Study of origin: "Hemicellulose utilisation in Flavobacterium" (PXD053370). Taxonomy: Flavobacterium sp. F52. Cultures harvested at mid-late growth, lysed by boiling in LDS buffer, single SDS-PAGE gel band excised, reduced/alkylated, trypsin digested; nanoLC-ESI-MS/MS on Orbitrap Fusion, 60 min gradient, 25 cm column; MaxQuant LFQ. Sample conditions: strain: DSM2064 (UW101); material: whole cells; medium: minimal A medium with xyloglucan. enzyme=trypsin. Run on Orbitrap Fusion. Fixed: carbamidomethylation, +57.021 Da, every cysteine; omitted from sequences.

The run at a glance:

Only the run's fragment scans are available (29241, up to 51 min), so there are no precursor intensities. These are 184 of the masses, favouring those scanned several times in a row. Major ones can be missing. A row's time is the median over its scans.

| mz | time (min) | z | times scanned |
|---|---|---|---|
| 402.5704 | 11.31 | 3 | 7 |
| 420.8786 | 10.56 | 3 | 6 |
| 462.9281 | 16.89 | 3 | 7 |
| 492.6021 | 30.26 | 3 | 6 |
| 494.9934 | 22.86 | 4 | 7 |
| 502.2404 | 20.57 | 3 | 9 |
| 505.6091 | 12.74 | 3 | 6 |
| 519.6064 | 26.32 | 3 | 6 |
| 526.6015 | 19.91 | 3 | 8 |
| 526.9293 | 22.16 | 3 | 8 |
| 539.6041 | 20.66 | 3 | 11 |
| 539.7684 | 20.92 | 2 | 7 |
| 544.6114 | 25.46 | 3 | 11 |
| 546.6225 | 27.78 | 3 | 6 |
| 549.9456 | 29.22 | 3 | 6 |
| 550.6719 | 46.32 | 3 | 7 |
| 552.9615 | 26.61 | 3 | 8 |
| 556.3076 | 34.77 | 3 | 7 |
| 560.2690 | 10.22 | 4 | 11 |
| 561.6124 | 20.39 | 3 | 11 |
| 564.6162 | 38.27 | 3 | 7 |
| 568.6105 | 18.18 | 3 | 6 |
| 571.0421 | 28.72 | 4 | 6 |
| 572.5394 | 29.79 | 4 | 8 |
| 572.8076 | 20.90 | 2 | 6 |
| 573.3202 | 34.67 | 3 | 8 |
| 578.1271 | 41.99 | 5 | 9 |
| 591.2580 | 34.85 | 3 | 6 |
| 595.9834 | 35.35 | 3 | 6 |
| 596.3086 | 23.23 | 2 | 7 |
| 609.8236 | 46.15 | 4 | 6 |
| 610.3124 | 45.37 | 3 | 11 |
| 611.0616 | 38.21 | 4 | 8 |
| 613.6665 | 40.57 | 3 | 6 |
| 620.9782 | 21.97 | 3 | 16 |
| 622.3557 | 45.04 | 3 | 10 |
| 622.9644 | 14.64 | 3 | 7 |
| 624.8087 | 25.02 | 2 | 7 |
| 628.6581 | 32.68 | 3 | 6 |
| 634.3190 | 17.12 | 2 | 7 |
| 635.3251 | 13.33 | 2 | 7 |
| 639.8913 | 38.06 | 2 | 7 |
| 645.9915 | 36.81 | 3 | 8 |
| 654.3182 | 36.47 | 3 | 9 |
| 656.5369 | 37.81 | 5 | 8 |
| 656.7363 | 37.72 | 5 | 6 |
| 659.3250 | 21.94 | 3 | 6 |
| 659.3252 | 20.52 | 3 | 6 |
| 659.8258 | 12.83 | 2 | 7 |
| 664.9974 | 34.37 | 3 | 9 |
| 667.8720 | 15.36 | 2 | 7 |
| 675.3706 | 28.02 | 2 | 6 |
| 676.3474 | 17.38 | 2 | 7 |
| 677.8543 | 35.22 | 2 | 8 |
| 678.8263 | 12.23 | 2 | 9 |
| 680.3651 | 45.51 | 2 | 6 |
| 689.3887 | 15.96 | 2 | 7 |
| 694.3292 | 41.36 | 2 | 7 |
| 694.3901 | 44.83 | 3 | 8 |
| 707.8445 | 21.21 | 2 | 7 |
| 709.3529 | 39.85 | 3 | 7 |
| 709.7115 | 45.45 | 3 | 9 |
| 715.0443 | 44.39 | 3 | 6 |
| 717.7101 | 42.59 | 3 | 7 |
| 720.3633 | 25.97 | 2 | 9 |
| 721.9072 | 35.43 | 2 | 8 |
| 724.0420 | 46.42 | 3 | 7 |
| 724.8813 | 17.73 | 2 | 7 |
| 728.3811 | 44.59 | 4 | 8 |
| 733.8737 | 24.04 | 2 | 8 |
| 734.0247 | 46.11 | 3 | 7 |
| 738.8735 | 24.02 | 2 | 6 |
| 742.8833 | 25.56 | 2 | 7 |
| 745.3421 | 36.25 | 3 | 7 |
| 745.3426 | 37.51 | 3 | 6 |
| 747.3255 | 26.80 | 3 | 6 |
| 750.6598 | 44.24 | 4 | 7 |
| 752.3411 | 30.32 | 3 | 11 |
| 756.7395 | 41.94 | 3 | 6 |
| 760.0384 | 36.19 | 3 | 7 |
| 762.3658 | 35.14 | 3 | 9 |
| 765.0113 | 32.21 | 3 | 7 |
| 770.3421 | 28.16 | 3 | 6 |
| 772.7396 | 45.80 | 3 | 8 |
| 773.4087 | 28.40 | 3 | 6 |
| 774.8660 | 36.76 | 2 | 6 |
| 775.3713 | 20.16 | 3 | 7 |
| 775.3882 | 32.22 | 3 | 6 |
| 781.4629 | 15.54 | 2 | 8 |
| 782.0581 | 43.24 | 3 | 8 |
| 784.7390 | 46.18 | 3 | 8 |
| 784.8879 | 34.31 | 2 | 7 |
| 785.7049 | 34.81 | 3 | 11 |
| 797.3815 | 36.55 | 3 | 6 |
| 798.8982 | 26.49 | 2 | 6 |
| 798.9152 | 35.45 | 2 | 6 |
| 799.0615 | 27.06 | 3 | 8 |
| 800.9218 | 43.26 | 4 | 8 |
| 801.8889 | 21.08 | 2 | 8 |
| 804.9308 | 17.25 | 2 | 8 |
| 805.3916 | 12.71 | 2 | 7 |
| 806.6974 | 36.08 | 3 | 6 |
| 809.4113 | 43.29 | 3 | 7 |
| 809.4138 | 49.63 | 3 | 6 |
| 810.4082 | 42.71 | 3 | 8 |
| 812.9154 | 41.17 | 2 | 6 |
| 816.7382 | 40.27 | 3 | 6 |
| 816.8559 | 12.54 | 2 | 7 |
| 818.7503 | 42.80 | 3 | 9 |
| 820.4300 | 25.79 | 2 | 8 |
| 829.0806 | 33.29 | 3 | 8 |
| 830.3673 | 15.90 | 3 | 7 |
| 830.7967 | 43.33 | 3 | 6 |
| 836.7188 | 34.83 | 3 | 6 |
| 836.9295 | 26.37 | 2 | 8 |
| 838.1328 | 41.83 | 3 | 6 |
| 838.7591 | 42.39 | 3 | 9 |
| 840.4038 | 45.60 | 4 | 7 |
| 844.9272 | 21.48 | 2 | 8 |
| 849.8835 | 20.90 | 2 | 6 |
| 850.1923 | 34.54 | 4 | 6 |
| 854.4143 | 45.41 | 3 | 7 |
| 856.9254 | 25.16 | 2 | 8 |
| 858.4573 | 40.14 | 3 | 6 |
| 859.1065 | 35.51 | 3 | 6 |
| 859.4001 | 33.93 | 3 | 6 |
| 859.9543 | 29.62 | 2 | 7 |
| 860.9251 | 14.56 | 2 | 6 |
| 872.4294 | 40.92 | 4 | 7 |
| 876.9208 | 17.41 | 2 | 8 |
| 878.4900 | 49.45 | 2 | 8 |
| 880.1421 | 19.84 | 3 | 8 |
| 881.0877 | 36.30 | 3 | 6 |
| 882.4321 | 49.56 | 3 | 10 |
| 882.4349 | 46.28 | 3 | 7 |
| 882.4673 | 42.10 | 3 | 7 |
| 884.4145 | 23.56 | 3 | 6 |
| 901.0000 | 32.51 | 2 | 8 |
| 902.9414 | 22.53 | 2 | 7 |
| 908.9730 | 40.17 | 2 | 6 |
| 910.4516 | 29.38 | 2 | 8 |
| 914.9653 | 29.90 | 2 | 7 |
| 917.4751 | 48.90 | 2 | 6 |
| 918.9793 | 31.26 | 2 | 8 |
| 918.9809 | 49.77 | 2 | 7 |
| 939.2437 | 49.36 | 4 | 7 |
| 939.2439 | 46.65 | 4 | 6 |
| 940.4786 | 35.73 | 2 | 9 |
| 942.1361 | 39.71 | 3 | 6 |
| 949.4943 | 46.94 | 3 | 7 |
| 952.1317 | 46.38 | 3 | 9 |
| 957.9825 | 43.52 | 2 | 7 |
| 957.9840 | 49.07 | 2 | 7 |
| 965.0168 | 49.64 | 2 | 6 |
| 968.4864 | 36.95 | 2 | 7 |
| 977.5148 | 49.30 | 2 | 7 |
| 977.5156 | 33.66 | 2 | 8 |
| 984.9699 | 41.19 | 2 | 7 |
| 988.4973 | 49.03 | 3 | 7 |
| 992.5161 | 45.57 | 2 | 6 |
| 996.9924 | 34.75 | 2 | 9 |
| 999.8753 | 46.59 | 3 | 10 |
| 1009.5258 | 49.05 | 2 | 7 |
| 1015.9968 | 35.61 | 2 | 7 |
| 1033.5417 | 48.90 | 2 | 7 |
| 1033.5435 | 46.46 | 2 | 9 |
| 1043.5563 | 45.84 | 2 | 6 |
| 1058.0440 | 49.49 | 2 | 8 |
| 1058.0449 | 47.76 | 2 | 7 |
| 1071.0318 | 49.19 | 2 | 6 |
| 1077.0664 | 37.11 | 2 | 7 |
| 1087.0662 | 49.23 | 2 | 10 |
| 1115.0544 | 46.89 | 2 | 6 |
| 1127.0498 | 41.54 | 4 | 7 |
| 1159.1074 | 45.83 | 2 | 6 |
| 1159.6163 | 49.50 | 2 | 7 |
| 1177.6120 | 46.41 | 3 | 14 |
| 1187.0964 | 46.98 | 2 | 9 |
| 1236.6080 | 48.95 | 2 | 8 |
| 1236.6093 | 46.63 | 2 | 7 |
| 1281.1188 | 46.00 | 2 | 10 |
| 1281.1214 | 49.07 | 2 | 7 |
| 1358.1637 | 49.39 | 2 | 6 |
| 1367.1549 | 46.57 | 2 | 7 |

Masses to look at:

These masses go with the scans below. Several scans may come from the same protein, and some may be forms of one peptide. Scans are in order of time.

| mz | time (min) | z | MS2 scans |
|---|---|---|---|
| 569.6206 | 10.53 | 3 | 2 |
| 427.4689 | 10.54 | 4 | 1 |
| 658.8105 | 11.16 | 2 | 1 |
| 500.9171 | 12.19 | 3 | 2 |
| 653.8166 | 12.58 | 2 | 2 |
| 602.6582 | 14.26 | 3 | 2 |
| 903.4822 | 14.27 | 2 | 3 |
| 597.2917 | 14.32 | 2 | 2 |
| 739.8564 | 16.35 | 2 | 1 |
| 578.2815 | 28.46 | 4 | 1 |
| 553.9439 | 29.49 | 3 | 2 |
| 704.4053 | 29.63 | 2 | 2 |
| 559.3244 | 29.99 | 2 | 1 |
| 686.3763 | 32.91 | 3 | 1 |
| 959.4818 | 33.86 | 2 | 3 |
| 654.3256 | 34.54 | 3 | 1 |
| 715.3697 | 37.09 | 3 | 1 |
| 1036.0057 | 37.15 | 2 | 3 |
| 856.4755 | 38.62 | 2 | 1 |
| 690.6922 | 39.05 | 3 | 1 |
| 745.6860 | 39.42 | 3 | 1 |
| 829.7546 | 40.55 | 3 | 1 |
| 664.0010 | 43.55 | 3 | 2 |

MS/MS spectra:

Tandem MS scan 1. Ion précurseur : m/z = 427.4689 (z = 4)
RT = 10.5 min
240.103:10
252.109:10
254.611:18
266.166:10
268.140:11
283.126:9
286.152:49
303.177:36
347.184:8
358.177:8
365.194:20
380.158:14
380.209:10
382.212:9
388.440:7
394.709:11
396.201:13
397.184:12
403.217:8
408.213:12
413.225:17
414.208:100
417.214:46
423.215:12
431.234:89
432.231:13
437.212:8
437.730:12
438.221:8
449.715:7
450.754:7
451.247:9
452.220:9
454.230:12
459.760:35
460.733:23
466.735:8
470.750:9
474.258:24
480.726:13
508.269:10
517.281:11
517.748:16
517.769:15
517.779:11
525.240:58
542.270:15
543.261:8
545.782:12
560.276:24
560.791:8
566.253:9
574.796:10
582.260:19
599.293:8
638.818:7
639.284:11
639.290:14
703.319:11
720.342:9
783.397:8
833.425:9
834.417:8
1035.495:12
Peak assignments: [(303.177, "y2 +QR"), (431.234, "y3 +Q"), (560.276, "y4 +E"), (437.730, "y8 2+"), (365.194, "b3 +INH"), (833.425, "b7"), (417.214, "b7 2+"), (517.281, "b9 2+ +LS"), (545.782, "b10 2+ +G"), (638.818, "b12 2+ +GE"), (286.152, "y2-NH3"), (413.225, "y3-H2O"), (414.208, "y3-NH3"), (542.270, "y4-H2O"), (543.261, "y4-NH3"), (599.293, "y5-H2O"), (347.184, "b3-H2O"), (408.213, "b7-H2O 2+"), (508.269, "b9-H2O 2+"), (423.215, "precursor-NH3 4+"), (252.109, "internal NH"), (454.230, "internal PNEL"), (517.779, "b9 2+ M+1")]
Matches: {"INHKPNELSGGEQQR": "99%"}
Source protein: ABC transporter-like protein (NU08_3608, A0A444VUD7, Flavobacterium anhuiense)

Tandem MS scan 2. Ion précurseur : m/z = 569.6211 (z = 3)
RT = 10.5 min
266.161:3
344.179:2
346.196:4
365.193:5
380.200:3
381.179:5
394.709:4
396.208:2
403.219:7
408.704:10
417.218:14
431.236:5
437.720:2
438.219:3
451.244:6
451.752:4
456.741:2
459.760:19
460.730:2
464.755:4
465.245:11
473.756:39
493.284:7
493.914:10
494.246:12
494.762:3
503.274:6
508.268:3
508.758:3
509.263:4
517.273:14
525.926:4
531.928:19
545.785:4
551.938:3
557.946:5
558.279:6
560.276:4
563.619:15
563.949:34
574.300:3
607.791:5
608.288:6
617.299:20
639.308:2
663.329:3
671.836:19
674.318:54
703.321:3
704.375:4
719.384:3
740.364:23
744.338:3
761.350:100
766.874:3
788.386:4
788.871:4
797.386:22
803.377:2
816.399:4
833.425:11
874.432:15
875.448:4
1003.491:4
Same neutral mass as scan 1, in a different charge state and at about the same time. Shared peaks include that scan's b3, b7, b7 2+, b9 2+, b10 2+, y3, y4 and y8 2+.
Peak assignments: [(431.236, "y3 +QQR"), (560.276, "y4 +E"), (617.299, "y5 +G"), (674.318, "y6 +G"), (761.350, "y7 +S"), (381.179, "y7 2+"), (874.432, "y8 +L"), (437.720, "y8 2+"), (1003.491, "y9 +E"), (607.791, "y11 2+ +PN"), (671.836, "y12 2+ +K"), (740.364, "y13 2+ +H"), (493.914, "y13 3+"), (797.386, "y14 2+ +N"), (531.928, "y14 3+"), (365.193, "b3 +INH"), (493.284, "b4 +K"), (704.375, "b6 +PN"), (833.425, "b7 +E"), (417.218, "b7 2+"), (473.756, "b8 2+ +L"), (517.273, "b9 2+ +S"), (545.785, "b10 2+ +G"), (574.300, "b11 2+ +G"), (766.874, "b14 2+ +EQQ"), (663.329, "y12-NH3 2+"), (788.386, "y14-H2O 2+"), (788.871, "y14-NH3 2+"), (344.179, "b6-NH3 2+"), (816.399, "b7-NH3"), (408.704, "b7-NH3 2+"), (464.755, "b8-H2O 2+"), (465.245, "b8-NH3 2+"), (508.268, "b9-H2O 2+"), (508.758, "b9-NH3 2+"), (563.619, "precursor-H2O 3+"), (563.949, "precursor-NH3 3+"), (266.161, "internal HK"), (380.200, "internal NHK"), (494.246, "y13 3+ M+1"), (608.288, "y11 2+ M+1")]
Matches: {"INHKPNELSGGEQQR": "99%"}
Source protein: ABC transporter-like protein (NU08_3608, A0A444VUD7, Flavobacterium anhuiense)

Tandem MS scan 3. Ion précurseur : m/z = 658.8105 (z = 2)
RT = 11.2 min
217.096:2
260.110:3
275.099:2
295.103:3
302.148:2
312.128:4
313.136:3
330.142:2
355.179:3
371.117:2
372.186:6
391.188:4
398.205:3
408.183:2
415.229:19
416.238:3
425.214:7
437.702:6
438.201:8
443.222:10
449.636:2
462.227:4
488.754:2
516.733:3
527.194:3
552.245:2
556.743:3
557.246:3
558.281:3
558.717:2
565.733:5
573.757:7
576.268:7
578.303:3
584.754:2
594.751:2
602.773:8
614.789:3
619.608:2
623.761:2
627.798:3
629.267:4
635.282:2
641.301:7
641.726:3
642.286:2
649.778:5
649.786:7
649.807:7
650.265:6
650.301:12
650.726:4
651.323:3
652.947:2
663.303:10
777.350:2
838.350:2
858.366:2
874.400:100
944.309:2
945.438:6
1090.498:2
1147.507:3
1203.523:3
Peak assignments: [(391.188, "y3 +SER"), (462.227, "y4 +A"), (576.268, "y5 +N"), (663.303, "y6 +S"), (777.350, "y7 +N"), (874.400, "y8 +P"), (437.702, "y8 2+"), (945.438, "y9 +A"), (516.733, "y10 2+ +S"), (573.757, "y12 2+ +GG"), (1203.523, "y13 +G"), (372.186, "b5"), (443.222, "b6 +A"), (425.214, "b6-H2O"), (838.350, "b10-NH3"), (415.229, "a6"), (649.807, "precursor-H2O 2+"), (650.301, "precursor-NH3 2+")]
Matches: {"LGGGSAPNSNASER": "99%"}

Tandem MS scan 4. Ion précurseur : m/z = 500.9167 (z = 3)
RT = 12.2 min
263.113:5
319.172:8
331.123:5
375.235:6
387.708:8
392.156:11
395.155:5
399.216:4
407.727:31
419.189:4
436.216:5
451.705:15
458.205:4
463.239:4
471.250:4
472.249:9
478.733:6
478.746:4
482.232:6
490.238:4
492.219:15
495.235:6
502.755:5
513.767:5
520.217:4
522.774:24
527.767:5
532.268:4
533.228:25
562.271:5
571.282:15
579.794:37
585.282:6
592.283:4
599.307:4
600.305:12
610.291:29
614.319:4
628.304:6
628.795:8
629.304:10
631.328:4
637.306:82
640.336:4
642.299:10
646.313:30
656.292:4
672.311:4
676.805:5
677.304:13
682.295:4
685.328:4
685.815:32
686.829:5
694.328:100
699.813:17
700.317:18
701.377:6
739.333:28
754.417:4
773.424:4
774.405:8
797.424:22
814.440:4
Peak assignments: [(375.235, "y3 +TVR"), (814.440, "y7"), (407.727, "y7 2+"), (472.249, "y8 2+ +E"), (522.774, "y9 2+ +T"), (579.794, "y10 2+ +N"), (637.306, "y11 2+ +D"), (694.328, "y12 2+ +N"), (797.424, "y7-NH3"), (399.216, "y7-NH3 2+"), (463.239, "y8-H2O 2+"), (513.767, "y9-H2O 2+"), (571.282, "y10-NH3 2+"), (628.304, "y11-H2O 2+"), (628.795, "y11-NH3 2+"), (685.328, "y12-H2O 2+"), (685.815, "y12-NH3 2+"), (495.235, "precursor-NH3 3+"), (331.123, "internal DNT"), (640.336, "internal PGRETV")]
Matches: {"LNDNTEPGRETVR": "99%"}
Source protein: Asparagine--tRNA ligase (asnS, A0AAC9GI79, Flavobacterium anhuiense)

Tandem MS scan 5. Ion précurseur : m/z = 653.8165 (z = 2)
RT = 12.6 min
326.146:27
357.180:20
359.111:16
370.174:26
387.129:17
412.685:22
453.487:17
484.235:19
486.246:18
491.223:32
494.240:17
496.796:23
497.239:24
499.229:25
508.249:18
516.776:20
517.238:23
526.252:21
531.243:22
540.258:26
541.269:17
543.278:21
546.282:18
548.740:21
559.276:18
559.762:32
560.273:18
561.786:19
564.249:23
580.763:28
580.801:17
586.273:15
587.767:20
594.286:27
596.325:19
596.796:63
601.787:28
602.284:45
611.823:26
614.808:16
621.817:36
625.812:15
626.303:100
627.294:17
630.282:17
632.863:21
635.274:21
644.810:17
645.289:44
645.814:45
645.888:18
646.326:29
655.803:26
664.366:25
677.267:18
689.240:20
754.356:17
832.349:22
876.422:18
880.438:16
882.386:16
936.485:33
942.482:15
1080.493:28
Peak assignments: [(664.366, "y5"), (540.258, "y9 2+"), (596.796, "y10 2+ +L"), (357.180, "b3 +NLE"), (580.763, "b10 2+"), (876.422, "y7-NH3"), (531.243, "y9-H2O 2+"), (621.817, "precursor-CH4SO 2+"), (644.810, "precursor-H2O 2+")]
Matches: {"NLEGNDLKEM(+15.99)K": "90%"}

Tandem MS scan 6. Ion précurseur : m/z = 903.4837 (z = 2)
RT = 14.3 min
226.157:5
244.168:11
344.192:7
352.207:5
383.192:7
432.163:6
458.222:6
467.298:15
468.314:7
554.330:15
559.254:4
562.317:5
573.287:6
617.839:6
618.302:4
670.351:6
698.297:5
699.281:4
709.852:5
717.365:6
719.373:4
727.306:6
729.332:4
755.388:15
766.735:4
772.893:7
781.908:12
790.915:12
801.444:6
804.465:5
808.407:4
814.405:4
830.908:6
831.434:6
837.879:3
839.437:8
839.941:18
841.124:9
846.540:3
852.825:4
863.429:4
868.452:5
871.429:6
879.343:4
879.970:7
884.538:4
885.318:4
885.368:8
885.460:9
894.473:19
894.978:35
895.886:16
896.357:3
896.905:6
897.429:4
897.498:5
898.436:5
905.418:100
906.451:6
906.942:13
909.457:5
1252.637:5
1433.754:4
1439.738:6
Peak assignments: [(244.168, "y2 +PK"), (573.287, "y5 +AEE"), (897.498, "y8 +PVK"), (1252.637, "y11 +PEE"), (670.351, "y12 2+ +S"), (755.388, "y14 2+ +AV"), (790.915, "y15 2+ +A"), (839.437, "y16 2+ +P"), (226.157, "b2 +KP"), (467.298, "b5 +AAV"), (554.330, "b6 +S"), (909.457, "b9 +PEE"), (1433.754, "b14"), (781.908, "b15 2+ +E"), (618.302, "y11-NH3 2+"), (830.908, "y16-NH3 2+"), (772.893, "b15-H2O 2+"), (894.473, "precursor-H2O 2+"), (894.978, "precursor-NH3 2+"), (458.222, "internal KAEE")]
Matches: {"KPAAVSPEEPVKAEEPK": "99%"}

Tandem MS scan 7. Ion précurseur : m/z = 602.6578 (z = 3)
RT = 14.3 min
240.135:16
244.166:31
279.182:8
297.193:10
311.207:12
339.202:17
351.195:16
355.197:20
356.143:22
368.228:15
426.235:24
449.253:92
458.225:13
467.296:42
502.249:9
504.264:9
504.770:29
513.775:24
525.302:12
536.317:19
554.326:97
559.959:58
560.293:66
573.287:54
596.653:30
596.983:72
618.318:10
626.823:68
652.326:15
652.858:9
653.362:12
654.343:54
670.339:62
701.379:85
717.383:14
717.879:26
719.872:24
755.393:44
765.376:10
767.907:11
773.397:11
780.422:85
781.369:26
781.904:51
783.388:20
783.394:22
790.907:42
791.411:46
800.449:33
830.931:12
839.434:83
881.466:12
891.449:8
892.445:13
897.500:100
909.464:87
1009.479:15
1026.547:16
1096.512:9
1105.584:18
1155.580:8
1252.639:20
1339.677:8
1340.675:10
The same neutral mass as scan 6, in a different charge state and at about the same time. Shared peaks include scan 6's y2, y5, y8, y11, y12 2+, y14 2+, y15 2+ and y16 2+.
Peak assignments: [(244.166, "y2 +PK"), (502.249, "y4 +EE"), (573.287, "y5 +A"), (701.379, "y6 +K"), (351.195, "y6 2+"), (800.449, "y7 +V"), (897.500, "y8 +P"), (449.253, "y8 2+"), (1026.547, "y9 +E"), (513.775, "y9 2+"), (1155.580, "y10 +E"), (1252.639, "y11 +P"), (626.823, "y11 2+"), (1339.677, "y12 +S"), (670.339, "y12 2+"), (719.872, "y13 2+ +V"), (755.393, "y14 2+ +A"), (790.907, "y15 2+ +A"), (839.434, "y16 2+ +P"), (559.959, "y16 3+"), (297.193, "b3 +KPA"), (368.228, "b4 +A"), (467.296, "b5 +V"), (554.326, "b6 +S"), (780.422, "b8 +PE"), (909.464, "b9 +E"), (1105.584, "b11 +PV"), (652.858, "b13 2+ +KA"), (717.383, "b14 2+ +E"), (781.904, "b15 2+ +E"), (355.197, "y3-H2O"), (504.770, "y9-H2O 2+"), (830.931, "y16-NH3 2+"), (279.182, "b3-H2O"), (536.317, "b6-H2O"), (891.449, "b9-H2O"), (892.445, "b9-NH3"), (773.397, "b15-NH3 2+"), (881.466, "a9"), (596.653, "precursor-H2O 3+"), (596.983, "precursor-NH3 3+"), (240.135, "internal PAA"), (339.202, "internal PAAV"), (356.143, "internal PEE"), (426.235, "internal PAAVS"), (458.225, "internal KAEE"), (525.302, "internal PVKAE"), (654.343, "internal PVKAEE"), (560.293, "y16 3+ M+1"), (653.362, "b13 2+ M+1"), (791.411, "y15 2+ M+1"), (1340.675, "y12 M+1")]
Matches: {"KPAAVSPEEPVKAEEPK": "99%"}

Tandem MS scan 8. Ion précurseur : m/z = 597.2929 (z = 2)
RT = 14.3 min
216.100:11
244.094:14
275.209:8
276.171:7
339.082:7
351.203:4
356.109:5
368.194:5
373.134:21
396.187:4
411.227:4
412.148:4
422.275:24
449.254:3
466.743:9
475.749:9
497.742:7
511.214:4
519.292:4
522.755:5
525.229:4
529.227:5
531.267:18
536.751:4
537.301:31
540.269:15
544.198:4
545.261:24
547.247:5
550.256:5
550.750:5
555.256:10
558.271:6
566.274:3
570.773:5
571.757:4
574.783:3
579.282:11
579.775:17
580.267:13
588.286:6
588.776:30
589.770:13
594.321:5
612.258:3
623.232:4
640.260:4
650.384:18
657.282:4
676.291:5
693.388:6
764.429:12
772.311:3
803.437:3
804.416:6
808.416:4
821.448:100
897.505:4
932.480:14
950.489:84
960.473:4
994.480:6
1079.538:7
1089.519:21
Peak assignments: [(275.209, "y2 +KK"), (422.275, "y3 +F"), (537.301, "y4 +D"), (650.384, "y5 +I"), (764.429, "y6 +N"), (821.448, "y7 +G"), (411.227, "y7 2+"), (950.489, "y8 +E"), (475.749, "y8 2+"), (1079.538, "y9 +E"), (540.269, "y9 2+"), (244.094, "b2 +NE"), (373.134, "b3 +E"), (544.198, "b5 +GN"), (657.282, "b6 +I"), (772.311, "b7 +D"), (519.292, "y4-H2O"), (803.437, "y7-H2O"), (804.416, "y7-NH3"), (932.480, "y8-H2O"), (466.743, "y8-H2O 2+"), (531.267, "y9-H2O 2+"), (356.109, "b3-NH3"), (412.148, "b4-H2O"), (640.260, "b6-NH3"), (216.100, "a2"), (588.286, "precursor-H2O 2+"), (588.776, "precursor-NH3 2+"), (276.171, "internal FK")]
Matches: {"NEEGNIDFKK": "99%"}
Source protein: Asparagine--tRNA ligase (asnS, A0AAC9GI79, Flavobacterium anhuiense)

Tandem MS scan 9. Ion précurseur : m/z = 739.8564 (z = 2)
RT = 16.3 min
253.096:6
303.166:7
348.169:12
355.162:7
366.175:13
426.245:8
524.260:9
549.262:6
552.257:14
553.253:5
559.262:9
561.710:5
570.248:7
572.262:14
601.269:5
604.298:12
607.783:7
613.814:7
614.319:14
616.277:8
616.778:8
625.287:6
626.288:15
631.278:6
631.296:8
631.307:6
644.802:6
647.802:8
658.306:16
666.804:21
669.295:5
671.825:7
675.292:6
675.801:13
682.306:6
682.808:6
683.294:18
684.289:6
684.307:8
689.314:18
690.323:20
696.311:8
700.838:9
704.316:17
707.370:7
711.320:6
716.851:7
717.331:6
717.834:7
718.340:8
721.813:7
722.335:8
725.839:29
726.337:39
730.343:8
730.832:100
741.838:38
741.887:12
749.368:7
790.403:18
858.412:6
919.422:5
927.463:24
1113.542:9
Peak assignments: [(604.298, "y5"), (790.403, "y7 +SV"), (927.463, "y8 +H"), (1113.542, "y9 +W"), (613.814, "y10 2+ +L"), (253.096, "b2 +HD"), (366.175, "b3 +L"), (552.257, "b4 +W"), (689.314, "b5 +H"), (559.262, "b9 2+"), (616.277, "b10 2+ +N"), (666.804, "b11 2+ +T"), (348.169, "b3-H2O"), (524.260, "a4"), (616.778, "b10 2+ M+1")]
Matches: {"HDLWHSVNQNTK": "99%"}

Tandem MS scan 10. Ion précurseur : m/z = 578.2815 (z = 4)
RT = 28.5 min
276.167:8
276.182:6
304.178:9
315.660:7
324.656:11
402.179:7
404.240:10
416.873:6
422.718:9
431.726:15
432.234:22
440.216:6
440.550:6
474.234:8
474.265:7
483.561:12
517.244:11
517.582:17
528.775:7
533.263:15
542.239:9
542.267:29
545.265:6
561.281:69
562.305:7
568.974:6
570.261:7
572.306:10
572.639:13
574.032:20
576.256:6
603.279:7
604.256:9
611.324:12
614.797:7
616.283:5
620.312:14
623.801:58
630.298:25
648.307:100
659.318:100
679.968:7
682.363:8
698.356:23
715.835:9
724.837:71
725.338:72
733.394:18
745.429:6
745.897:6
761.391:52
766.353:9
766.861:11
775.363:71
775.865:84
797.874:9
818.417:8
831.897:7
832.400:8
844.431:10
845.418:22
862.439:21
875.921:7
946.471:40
Peak assignments: [(276.167, "y2 +TR"), (698.356, "y6"), (845.418, "y7 +F"), (946.471, "y8 +T"), (542.267, "y9 2+ +H"), (623.801, "y10 2+ +Y"), (659.318, "y11 2+ +A"), (724.837, "y12 2+ +M"), (483.561, "y12 3+"), (775.363, "y13 2+ +T"), (517.244, "y13 3+"), (831.897, "y14 2+ +I"), (304.178, "b2 +RF"), (432.234, "b3 +Q"), (561.281, "b4 +E"), (648.307, "b5 +S"), (324.656, "b5 2+"), (761.391, "b6 +I"), (862.439, "b7 +T"), (431.726, "b7 2+"), (533.263, "y9-H2O 2+"), (614.797, "y10-H2O 2+"), (715.835, "y12-H2O 2+"), (766.353, "y13-H2O 2+"), (630.298, "b5-H2O"), (844.431, "b7-H2O"), (422.718, "b7-H2O 2+"), (797.874, "b13-H2O 2+"), (276.182, "a2"), (404.240, "a3"), (620.312, "a5"), (733.394, "a6"), (402.179, "internal YHT"), (517.582, "y13 3+ M+1"), (725.338, "y12 2+ M+1"), (766.861, "y13-H2O 2+ M+1"), (775.865, "y13 2+ M+1"), (832.400, "y14 2+ M+1")]
Matches: {"RFQESITMAYHTFHGVETR": "99%"}
Source protein: UDP-glucuronate decarboxylase (BB050_01573, A0AAC9CZ72, Flavobacterium anhuiense)

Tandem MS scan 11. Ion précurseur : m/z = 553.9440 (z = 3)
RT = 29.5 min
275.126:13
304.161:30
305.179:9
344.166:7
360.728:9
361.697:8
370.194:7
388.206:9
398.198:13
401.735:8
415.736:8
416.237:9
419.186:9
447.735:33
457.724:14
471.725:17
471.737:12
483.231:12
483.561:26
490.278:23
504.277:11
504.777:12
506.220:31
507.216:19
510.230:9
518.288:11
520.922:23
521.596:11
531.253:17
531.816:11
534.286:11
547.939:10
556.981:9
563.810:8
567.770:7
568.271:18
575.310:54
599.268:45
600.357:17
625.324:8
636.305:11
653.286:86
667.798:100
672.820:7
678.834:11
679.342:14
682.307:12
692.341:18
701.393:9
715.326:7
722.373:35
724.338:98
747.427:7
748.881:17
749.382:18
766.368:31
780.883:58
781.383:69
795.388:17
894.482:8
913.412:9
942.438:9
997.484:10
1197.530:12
Peak assignments: [(304.161, "y2 +ER"), (419.186, "y3 +D"), (506.220, "y4 +S"), (653.286, "y5 +F"), (766.368, "y6 +L"), (913.412, "y7 +M(+15.99)"), (1197.530, "y9 +HF"), (599.268, "y9 2+"), (667.798, "y10 2+ +H"), (724.338, "y11 2+ +I"), (483.231, "y11 3+"), (780.883, "y12 2+ +L"), (520.922, "y12 3+"), (600.357, "b5"), (747.427, "b6 +F"), (447.735, "b7 2+ +M(+15.99)"), (504.277, "b8 2+ +L"), (678.834, "b11 2+ +FSD"), (692.341, "y11-CH4SO 2+"), (715.326, "y11-H2O 2+"), (748.881, "y12-CH4SO 2+"), (547.939, "precursor-H2O 3+"), (275.126, "internal HH"), (388.206, "internal IHH"), (504.777, "b8 2+ M+1"), (679.342, "b11 2+ M+1"), (749.382, "y12-CH4SO 2+ M+1"), (781.383, "y12 2+ M+1")]
Matches: {"VLIHHFM(+15.99)LFSDER": "99%"}
Source protein: DNA-directed RNA polymerase subunit alpha (rpoA, A0ABY0LZM3, Flavobacterium anhuiense)

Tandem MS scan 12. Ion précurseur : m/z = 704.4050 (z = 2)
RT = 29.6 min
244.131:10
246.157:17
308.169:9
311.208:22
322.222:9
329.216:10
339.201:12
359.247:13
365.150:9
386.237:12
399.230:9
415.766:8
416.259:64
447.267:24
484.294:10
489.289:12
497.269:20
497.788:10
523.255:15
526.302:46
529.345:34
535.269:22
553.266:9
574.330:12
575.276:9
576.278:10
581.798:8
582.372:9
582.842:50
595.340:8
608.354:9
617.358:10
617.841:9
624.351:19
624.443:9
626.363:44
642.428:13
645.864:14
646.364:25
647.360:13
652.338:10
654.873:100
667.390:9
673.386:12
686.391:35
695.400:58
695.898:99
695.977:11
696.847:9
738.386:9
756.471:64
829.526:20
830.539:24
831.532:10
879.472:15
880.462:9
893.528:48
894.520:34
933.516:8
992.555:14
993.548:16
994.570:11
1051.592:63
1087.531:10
Peak assignments: [(246.157, "y2 +AR"), (359.247, "y3 +L"), (416.259, "y4 +G"), (529.345, "y5 +L"), (642.428, "y6 +L"), (756.471, "y7 +N"), (893.528, "y8 +H"), (447.267, "y8 2+"), (994.570, "y9 +T"), (497.788, "y9 2+"), (1051.592, "y10 +G"), (526.302, "y10 2+"), (582.842, "y11 2+ +L"), (626.363, "y12 2+ +S"), (654.873, "y13 2+ +G"), (244.131, "b3 +VGS"), (652.338, "b7"), (879.472, "b9 +NL"), (992.555, "b10 +L"), (617.358, "b13 2+ +GLA"), (399.230, "y4-NH3"), (489.289, "y9-NH3 2+"), (574.330, "y11-NH3 2+"), (617.841, "y12-NH3 2+"), (645.864, "y13-H2O 2+"), (646.364, "y13-NH3 2+"), (339.201, "b4-H2O"), (497.269, "b6-H2O"), (608.354, "b13-H2O 2+"), (695.400, "precursor-H2O 2+"), (695.898, "precursor-NH3 2+")]
Matches: {"VGSLGTHNLLGLAR": "99%"}
Source protein: UDP-glucuronate decarboxylase (BB050_01573, A0AAC9CZ72, Flavobacterium anhuiense)

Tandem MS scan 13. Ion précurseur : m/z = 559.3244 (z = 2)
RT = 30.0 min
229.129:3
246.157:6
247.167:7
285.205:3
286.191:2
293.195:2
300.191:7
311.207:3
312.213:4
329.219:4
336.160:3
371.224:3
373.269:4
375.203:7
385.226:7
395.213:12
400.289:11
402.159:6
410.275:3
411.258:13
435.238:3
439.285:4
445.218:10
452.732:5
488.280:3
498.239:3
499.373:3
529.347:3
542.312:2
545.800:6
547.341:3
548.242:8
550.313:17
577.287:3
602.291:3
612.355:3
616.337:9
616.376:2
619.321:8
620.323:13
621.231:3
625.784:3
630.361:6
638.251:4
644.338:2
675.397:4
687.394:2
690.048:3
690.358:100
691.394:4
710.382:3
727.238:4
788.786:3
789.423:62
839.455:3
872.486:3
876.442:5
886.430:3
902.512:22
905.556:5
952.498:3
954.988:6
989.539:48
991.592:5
Peak assignments: [(246.157, "y2 +AR"), (488.280, "y4 +LE"), (619.321, "y5 +M"), (690.358, "y6 +A"), (789.423, "y7 +V"), (395.213, "y7 2+"), (902.512, "y8 +I"), (989.539, "y9 +S"), (329.219, "b3 +KSI"), (630.361, "b6 +VAM"), (872.486, "b8 +LE"), (229.129, "y2-NH3"), (602.291, "y5-NH3"), (311.207, "b3-H2O"), (410.275, "b4-H2O"), (411.258, "b4-NH3"), (612.355, "b6-H2O"), (550.313, "precursor-H2O 2+"), (300.191, "internal SIV")]
Matches: {"KSIVAMLEAR": "99%"}

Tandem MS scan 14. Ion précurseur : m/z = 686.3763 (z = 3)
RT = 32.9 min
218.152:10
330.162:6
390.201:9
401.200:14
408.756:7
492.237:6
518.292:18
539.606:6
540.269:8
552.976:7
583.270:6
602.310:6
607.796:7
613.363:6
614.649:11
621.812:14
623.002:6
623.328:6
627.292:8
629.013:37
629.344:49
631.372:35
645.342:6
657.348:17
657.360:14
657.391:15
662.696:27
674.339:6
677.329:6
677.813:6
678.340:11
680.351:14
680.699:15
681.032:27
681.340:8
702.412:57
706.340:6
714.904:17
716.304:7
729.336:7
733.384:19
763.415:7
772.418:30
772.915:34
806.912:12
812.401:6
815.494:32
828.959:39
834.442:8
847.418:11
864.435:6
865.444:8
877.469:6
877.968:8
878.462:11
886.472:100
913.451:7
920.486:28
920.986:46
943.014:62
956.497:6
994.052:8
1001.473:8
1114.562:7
Peak assignments: [(218.152, "y2 +AK"), (390.201, "y4 +GD"), (518.292, "y5 +K"), (631.372, "y6 +I"), (702.412, "y7 +A"), (815.494, "y8 +I"), (657.391, "y12 2+"), (714.904, "y13 2+ +D"), (772.418, "y14 2+ +D"), (828.959, "y15 2+ +L"), (886.472, "y16 2+ +D"), (943.014, "y17 2+ +I"), (629.013, "y17 3+"), (662.696, "y18 3+ +T"), (401.200, "b4"), (1001.473, "b9"), (1114.562, "b10 +L"), (621.812, "b11 2+ +Q"), (920.486, "b17 2+"), (613.363, "y6-H2O"), (763.415, "y14-H2O 2+"), (877.469, "y16-H2O 2+"), (877.968, "y16-NH3 2+"), (492.237, "b9-H2O 2+"), (680.699, "precursor-NH3 3+"), (629.344, "y17 3+ M+1"), (681.032, "precursor-NH3 3+ M+1"), (772.915, "y14 2+ M+1"), (878.462, "y16-NH3 2+ M+1"), (920.986, "b17 2+ M+1")]
Matches: {"ATIDLDDKELQIAIKGDAK": "99%"}
Source protein: Biopolymer transport protein (NU08_1498, A0A444VZX2, Flavobacterium anhuiense)

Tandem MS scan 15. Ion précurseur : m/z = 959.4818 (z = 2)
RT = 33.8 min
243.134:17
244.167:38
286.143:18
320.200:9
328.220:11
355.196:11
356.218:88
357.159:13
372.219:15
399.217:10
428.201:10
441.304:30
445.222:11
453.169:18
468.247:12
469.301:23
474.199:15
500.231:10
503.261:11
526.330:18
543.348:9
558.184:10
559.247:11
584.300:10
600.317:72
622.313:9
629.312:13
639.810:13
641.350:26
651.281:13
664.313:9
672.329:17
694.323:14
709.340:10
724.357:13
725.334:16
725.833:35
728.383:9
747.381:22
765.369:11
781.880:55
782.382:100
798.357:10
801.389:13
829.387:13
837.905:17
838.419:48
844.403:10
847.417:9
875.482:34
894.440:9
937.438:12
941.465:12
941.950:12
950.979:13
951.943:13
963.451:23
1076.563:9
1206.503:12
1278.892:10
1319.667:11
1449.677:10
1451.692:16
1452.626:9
Peak assignments: [(244.167, "y2 +PK"), (372.219, "y3 +Q"), (503.261, "y4 +M"), (600.317, "y5 +P"), (747.381, "y6 +F"), (875.482, "y7 +K"), (1449.677, "y13"), (725.334, "y13 2+"), (781.880, "y14 2+ +L"), (838.419, "y15 2+ +I"), (243.134, "b2 +LE"), (356.218, "b3 +I"), (469.301, "b4 +L"), (526.330, "b5 +G"), (641.350, "b6 +D"), (728.383, "b7 +S"), (837.905, "b15 2+"), (355.196, "y3-NH3"), (894.440, "y16-NH3 2+"), (765.369, "b14-NH3 2+"), (829.387, "b15-NH3 2+"), (328.220, "a3"), (441.304, "a4"), (950.979, "precursor-NH3 2+"), (357.159, "internal PMQ"), (782.382, "y14 2+ M+1")]
Matches: {"LEILGDSDAEKFPMQPK": "99%"}
Source protein: Asparagine--tRNA ligase (asnS, A0AAC9GI79, Flavobacterium anhuiense)

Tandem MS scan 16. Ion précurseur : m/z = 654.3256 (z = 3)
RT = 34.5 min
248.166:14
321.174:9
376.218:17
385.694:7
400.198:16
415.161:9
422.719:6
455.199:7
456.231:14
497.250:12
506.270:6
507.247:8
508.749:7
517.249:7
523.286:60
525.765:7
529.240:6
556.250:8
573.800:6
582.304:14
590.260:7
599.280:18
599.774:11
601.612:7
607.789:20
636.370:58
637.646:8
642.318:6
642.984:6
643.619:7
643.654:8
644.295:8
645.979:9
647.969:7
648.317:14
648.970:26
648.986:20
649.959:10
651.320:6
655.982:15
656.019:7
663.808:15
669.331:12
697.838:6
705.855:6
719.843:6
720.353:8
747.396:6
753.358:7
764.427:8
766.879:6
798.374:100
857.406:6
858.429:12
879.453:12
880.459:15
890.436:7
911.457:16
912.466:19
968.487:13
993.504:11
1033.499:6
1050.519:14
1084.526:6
Peak assignments: [(376.218, "y3 +QTK"), (523.286, "y4 +F"), (636.370, "y5 +I"), (764.427, "y6 +Q"), (879.453, "y7 +D"), (993.504, "y8 +N"), (497.250, "y8 2+"), (1050.519, "y9 +G"), (525.765, "y9 2+"), (582.304, "y10 2+ +I"), (455.199, "b4"), (556.250, "b5 +T"), (669.331, "b6 +L"), (798.374, "b7 +E"), (911.457, "b8 +I"), (456.231, "b8 2+"), (968.487, "b9 +G"), (599.280, "b11 2+ +ND"), (719.843, "b13 2+ +QI"), (857.406, "b15 2+ +FQ"), (747.396, "y6-NH3"), (1033.499, "y9-NH3"), (517.249, "y9-NH3 2+"), (651.320, "b6-H2O"), (648.317, "precursor-H2O 3+")]
Matches: {"GPHYTLEIGNDQIFQTK": "99%"}
Source protein: ATP-dependent zinc metalloprotease FtsH (ftsH_1, A0AAC9GHK0, Flavobacterium anhuiense)

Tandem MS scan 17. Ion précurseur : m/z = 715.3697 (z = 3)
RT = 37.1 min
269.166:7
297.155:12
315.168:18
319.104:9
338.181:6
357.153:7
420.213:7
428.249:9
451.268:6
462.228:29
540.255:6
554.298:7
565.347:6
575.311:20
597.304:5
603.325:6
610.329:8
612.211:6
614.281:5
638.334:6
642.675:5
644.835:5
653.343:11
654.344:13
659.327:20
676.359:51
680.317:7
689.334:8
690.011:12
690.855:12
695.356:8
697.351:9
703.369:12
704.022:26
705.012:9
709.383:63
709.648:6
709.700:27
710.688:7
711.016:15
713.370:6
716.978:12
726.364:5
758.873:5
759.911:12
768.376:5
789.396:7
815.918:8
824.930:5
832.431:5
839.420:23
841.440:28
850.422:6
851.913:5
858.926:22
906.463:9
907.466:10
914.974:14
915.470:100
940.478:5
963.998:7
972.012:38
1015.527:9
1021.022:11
Peak assignments: [(462.228, "y4"), (575.311, "y5 +I"), (676.359, "y6 +T"), (839.420, "y7 +Y"), (420.213, "y7 2+"), (940.478, "y8 +T"), (758.873, "y13 2+"), (858.926, "y15 2+ +SL"), (915.470, "y16 2+ +L"), (972.012, "y17 2+ +I"), (1015.527, "y18 2+ +S"), (315.168, "b3 +NSI"), (428.249, "b4 +L"), (653.343, "b12 2+"), (659.327, "y6-NH3"), (850.422, "y15-NH3 2+"), (906.463, "y16-H2O 2+"), (297.155, "b3-H2O"), (644.835, "b12-NH3 2+"), (726.364, "b13-NH3 2+"), (709.700, "precursor-NH3 3+"), (338.181, "internal SLH")]
Matches: {"NSILSLHPDINTYTISEAR": "99%"}

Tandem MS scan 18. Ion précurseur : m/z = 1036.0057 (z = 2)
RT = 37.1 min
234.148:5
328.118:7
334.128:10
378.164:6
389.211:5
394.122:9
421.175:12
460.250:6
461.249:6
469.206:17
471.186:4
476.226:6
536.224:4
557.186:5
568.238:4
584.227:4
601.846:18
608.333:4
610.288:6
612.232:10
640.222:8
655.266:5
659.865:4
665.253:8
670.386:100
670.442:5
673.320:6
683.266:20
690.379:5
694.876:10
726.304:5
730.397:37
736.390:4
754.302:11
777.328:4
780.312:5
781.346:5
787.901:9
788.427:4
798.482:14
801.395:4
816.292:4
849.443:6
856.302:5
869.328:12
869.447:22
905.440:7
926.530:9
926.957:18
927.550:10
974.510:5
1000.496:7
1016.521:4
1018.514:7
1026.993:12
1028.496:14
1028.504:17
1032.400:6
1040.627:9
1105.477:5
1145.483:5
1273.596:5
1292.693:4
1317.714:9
Peak assignments: [(389.211, "y3 +VDR"), (460.250, "y4 +A"), (670.386, "y6 +PI"), (798.482, "y7 +K"), (926.530, "y8 +Q"), (601.846, "y10 2+ +YL"), (1317.714, "y11 +D"), (694.876, "y12 2+ +A"), (730.397, "y13 2+ +A"), (869.447, "y15 2+ +YD"), (926.957, "y16 2+ +D"), (1000.496, "y17 2+ +F"), (612.232, "b5"), (683.266, "b6 +A"), (754.302, "b7 +A"), (869.328, "b8 +D"), (1032.400, "b9 +Y"), (1145.483, "b10 +L"), (665.253, "b6-H2O"), (655.266, "a6"), (726.304, "a7"), (1026.993, "precursor-H2O 2+"), (394.122, "internal DYD")]
Matches: {"AFDYDAADYLQKPIAVDR": "99%"}

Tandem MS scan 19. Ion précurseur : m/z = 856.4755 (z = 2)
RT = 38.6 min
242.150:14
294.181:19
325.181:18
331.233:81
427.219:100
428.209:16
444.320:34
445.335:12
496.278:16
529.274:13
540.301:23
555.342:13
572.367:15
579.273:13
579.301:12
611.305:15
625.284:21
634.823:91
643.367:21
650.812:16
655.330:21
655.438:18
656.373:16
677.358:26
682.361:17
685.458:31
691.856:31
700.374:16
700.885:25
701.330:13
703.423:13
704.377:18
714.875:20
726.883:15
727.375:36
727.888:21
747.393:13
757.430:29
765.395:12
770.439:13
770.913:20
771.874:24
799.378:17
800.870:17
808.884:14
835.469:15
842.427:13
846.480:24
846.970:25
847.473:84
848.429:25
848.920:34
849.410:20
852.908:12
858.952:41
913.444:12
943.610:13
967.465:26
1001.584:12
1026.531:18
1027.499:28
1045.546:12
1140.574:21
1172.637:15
Peak assignments: [(331.233, "y3 +AIK"), (444.320, "y4 +I"), (572.367, "y5 +Q"), (685.458, "y6 +L"), (1172.637, "y10"), (643.367, "y11 2+ +L"), (700.885, "y12 2+ +D"), (757.430, "y13 2+ +I"), (427.219, "b4"), (540.301, "b5 +L"), (655.330, "b6 +D"), (1027.499, "b9 +DKE"), (1140.574, "b10 +L"), (634.823, "b11 2+ +Q"), (726.883, "b13 2+ +IA"), (555.342, "y5-NH3"), (294.181, "b3-H2O"), (682.361, "b12-H2O 2+"), (847.473, "precursor-H2O 2+"), (242.150, "internal LQ")]
Matches: {"(+26.02)-ATIDLDDKELQIAIK": "85%"}
Source protein: Biopolymer transport protein (NU08_1498, A0A444VZX2, Flavobacterium anhuiense)

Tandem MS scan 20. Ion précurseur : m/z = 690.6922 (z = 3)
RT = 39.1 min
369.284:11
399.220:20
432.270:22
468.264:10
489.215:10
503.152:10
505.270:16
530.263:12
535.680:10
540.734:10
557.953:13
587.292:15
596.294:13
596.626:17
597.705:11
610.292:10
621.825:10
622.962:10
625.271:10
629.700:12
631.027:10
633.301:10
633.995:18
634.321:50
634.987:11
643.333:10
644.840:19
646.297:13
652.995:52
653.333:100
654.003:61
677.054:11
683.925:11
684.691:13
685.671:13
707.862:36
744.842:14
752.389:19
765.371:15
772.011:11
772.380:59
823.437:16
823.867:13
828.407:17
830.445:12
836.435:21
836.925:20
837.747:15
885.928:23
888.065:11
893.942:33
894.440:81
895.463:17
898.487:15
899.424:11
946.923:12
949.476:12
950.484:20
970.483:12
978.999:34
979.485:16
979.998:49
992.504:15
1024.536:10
Peak assignments: [(432.270, "y3 +TRR"), (823.437, "y6 +YLD"), (505.270, "y7 2+ +W"), (643.333, "y9 2+ +LY"), (707.862, "y10 2+ +E"), (772.380, "y11 2+ +E"), (836.435, "y12 2+ +K"), (893.942, "y13 2+ +D"), (596.294, "y13 3+"), (950.484, "y14 2+ +I"), (633.995, "y14 3+"), (978.999, "y15 2+ +G"), (652.995, "y15 3+"), (399.220, "b4"), (898.487, "b8"), (530.263, "y4-NH3"), (992.504, "y7-NH3"), (634.321, "y9-H2O 2+"), (970.483, "y15-NH3 2+"), (684.691, "precursor-H2O 3+"), (596.626, "y13 3+ M+1"), (653.333, "y15 3+ M+1")]
Matches: {"LGIDKEELYWYLDTRR": "99%"}
Source protein: Asparagine--tRNA ligase (asnS, A0AAC9GI79, Flavobacterium anhuiense)

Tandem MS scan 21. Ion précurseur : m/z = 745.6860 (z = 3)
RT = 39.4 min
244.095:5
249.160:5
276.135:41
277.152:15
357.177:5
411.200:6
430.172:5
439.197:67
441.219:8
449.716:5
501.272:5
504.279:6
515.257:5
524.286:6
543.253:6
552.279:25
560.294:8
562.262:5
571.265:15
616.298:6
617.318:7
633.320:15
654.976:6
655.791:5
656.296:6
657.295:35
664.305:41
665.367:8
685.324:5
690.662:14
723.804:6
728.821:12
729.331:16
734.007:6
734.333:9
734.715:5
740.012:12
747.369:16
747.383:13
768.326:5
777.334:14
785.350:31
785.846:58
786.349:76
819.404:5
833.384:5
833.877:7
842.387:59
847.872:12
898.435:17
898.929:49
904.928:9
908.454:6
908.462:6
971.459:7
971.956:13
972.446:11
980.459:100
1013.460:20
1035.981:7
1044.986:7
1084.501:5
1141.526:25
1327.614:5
Peak assignments: [(441.219, "y3 +HER"), (657.295, "y5 +SE"), (785.350, "y6 +Q"), (898.435, "y7 +L"), (449.716, "y7 2+"), (1013.460, "y8 +D"), (1084.501, "y9 +A"), (1141.526, "y10 +G"), (571.265, "y10 2+"), (1327.614, "y11 +W"), (664.305, "y11 2+"), (728.821, "y12 2+ +E"), (785.846, "y13 2+ +N"), (842.387, "y14 2+ +I"), (898.929, "y15 2+ +L"), (980.459, "y16 2+ +Y"), (276.135, "b2 +FQ"), (439.197, "b3 +Y"), (552.279, "b4 +L"), (665.367, "b5 +I"), (908.454, "b7 +NE"), (768.326, "y6-NH3"), (562.262, "y10-H2O 2+"), (655.791, "y11-NH3 2+"), (777.334, "y13-NH3 2+"), (833.384, "y14-H2O 2+"), (833.877, "y14-NH3 2+"), (971.459, "y16-H2O 2+"), (971.956, "y16-NH3 2+"), (1035.981, "y17-NH3 2+"), (411.200, "a3"), (524.286, "a4"), (740.012, "precursor-NH3 3+"), (249.160, "internal YL-CO"), (277.152, "internal YL"), (357.177, "internal INE"), (430.172, "internal NEW"), (504.279, "internal YLIN"), (543.253, "internal INEW"), (656.296, "y11-NH3 2+ M+1"), (786.349, "y13 2+ M+1")]
Matches: {"FQYLINEWGADLQSEHER": "99%"}
Source protein: Asparagine--tRNA ligase (asnS, A0AAC9GI79, Flavobacterium anhuiense)

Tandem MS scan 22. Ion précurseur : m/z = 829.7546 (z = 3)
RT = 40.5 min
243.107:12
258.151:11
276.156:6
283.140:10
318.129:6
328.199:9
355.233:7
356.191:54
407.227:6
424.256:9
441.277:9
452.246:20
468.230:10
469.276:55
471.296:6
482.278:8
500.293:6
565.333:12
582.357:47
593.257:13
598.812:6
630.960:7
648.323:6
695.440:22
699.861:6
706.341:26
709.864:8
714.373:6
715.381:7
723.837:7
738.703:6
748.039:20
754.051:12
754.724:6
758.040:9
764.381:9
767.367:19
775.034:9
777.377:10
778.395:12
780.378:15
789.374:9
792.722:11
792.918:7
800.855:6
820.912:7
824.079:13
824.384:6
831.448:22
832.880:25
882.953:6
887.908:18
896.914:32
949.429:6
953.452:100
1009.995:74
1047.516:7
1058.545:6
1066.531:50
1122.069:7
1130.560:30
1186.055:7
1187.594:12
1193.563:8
Peak assignments: [(276.156, "y2 +EK"), (593.257, "y5 +MDA"), (706.341, "y6 +I"), (777.377, "y7 +A"), (1047.516, "y10 +AAQ"), (767.367, "y15 2+"), (832.880, "y16 2+ +M"), (896.914, "y17 2+ +Q"), (953.452, "y18 2+ +I"), (1009.995, "y19 2+ +I"), (1066.531, "y20 2+ +L"), (1130.560, "y21 2+ +Q"), (1187.594, "y22 2+ +N"), (356.191, "b3 +LNQ"), (469.276, "b4 +L"), (582.357, "b5 +I"), (695.440, "b6 +I"), (887.908, "y17-H2O 2+"), (1122.069, "y21-NH3 2+"), (452.246, "b4-NH3"), (565.333, "b5-NH3"), (882.953, "b17-NH3 2+"), (328.199, "a3"), (441.277, "a4"), (824.079, "precursor-NH3 3+"), (243.107, "internal NQ"), (355.233, "internal QLI")]
Matches: {"LNQLIIQMDGDKAAAQAIMDAEK": "99%"}

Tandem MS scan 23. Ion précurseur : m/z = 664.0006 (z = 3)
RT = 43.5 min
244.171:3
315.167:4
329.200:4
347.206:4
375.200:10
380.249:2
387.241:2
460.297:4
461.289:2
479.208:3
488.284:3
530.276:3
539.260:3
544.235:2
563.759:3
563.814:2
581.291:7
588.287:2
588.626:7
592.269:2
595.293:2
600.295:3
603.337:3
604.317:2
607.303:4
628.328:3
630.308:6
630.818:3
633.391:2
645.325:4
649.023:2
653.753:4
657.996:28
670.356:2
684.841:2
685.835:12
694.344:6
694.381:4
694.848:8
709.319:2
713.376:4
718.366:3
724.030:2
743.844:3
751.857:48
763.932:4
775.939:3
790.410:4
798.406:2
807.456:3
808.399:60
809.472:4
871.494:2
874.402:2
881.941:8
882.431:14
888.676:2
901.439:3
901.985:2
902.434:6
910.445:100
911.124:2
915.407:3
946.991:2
Peak assignments: [(581.291, "y5"), (694.381, "y6 +I"), (807.456, "y7 +L"), (530.276, "y9 2+ +HD"), (630.308, "y11 2+ +AE"), (694.344, "y12 2+ +Q"), (751.857, "y13 2+ +D"), (808.399, "y14 2+ +L"), (881.941, "y15 2+ +F"), (588.287, "y15 3+"), (910.445, "y16 2+ +G"), (607.303, "y16 3+"), (375.200, "b4"), (488.284, "b5 +L"), (592.269, "b11 2+"), (315.167, "y3-H2O"), (685.835, "y12-NH3 2+"), (901.439, "y16-H2O 2+"), (347.206, "a4"), (657.996, "precursor-H2O 3+"), (694.848, "y12 2+ M+1")]
Matches: {"GLGFLDQAEHDLITFEGK": "99%"}

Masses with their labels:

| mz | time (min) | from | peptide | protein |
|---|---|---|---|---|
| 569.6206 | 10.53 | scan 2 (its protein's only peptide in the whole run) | INHKPNELSGGEQQR | ABC transporter-like protein (A0A444VUD7) (rests on one peptide) |
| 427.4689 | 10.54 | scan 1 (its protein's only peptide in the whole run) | INHKPNELSGGEQQR | ABC transporter-like protein (A0A444VUD7) (rests on one peptide) |
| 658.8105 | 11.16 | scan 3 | LGGGSAPNSNASER | - |
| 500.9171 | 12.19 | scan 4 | LNDNTEPGRETVR | asnS |
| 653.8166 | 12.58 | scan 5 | NLEGNDLKEM(+15.99)K | - |
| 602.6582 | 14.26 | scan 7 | KPAAVSPEEPVKAEEPK | - |
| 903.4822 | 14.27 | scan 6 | KPAAVSPEEPVKAEEPK | - |
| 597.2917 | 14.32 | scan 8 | NEEGNIDFKK | asnS |
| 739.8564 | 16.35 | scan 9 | HDLWHSVNQNTK | - |
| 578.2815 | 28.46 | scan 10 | RFQESITMAYHTFHGVETR | UDP-glucuronate decarboxylase (A0AAC9CZ72) |
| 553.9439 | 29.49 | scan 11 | VLIHHFM(+15.99)LFSDER | rpoA |
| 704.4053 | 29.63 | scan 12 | VGSLGTHNLLGLAR | UDP-glucuronate decarboxylase (A0AAC9CZ72) |
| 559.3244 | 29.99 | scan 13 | KSIVAMLEAR | - |
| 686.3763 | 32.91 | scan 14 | ATIDLDDKELQIAIKGDAK | Biopolymer transport protein (A0A444VZX2) |
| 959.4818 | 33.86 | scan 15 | LEILGDSDAEKFPMQPK | asnS |
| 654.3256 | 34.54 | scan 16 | GPHYTLEIGNDQIFQTK | ATP-dependent zinc metalloprotease FtsH (A0AAC9GHK0) |
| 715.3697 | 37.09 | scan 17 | NSILSLHPDINTYTISEAR | - |
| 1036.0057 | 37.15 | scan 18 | AFDYDAADYLQKPIAVDR | - |
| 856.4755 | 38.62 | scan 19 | (+26.02)-ATIDLDDKELQIAIK | Biopolymer transport protein (A0A444VZX2) |
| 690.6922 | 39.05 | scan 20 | LGIDKEELYWYLDTRR | asnS |
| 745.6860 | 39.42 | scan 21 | FQYLINEWGADLQSEHER | asnS |
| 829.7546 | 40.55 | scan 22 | LNQLIIQMDGDKAAAQAIMDAEK | - |
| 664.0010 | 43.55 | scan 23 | GLGFLDQAEHDLITFEGK | - |

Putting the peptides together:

- Scans 4, 8, 15, 20 and 21: 5 peptides of Asparagine--tRNA ligase (asnS, A0AAC9GI79, Flavobacterium anhuiense). These scans cover residues 91-107, 183-192, 337-354, 381-393 and 425-440 of its 481 residues.
- Scans 10 and 12: 2 peptides of UDP-glucuronate decarboxylase (BB050_01573, A0AAC9CZ72, Flavobacterium anhuiense). These scans cover residues 93-106 and 151-169 of its 327 residues.
- Scans 14 and 19: 2 peptides of Biopolymer transport protein (NU08_1498, A0A444VZX2, Flavobacterium anhuiense). These scans cover residues 153-171 of its 203 residues.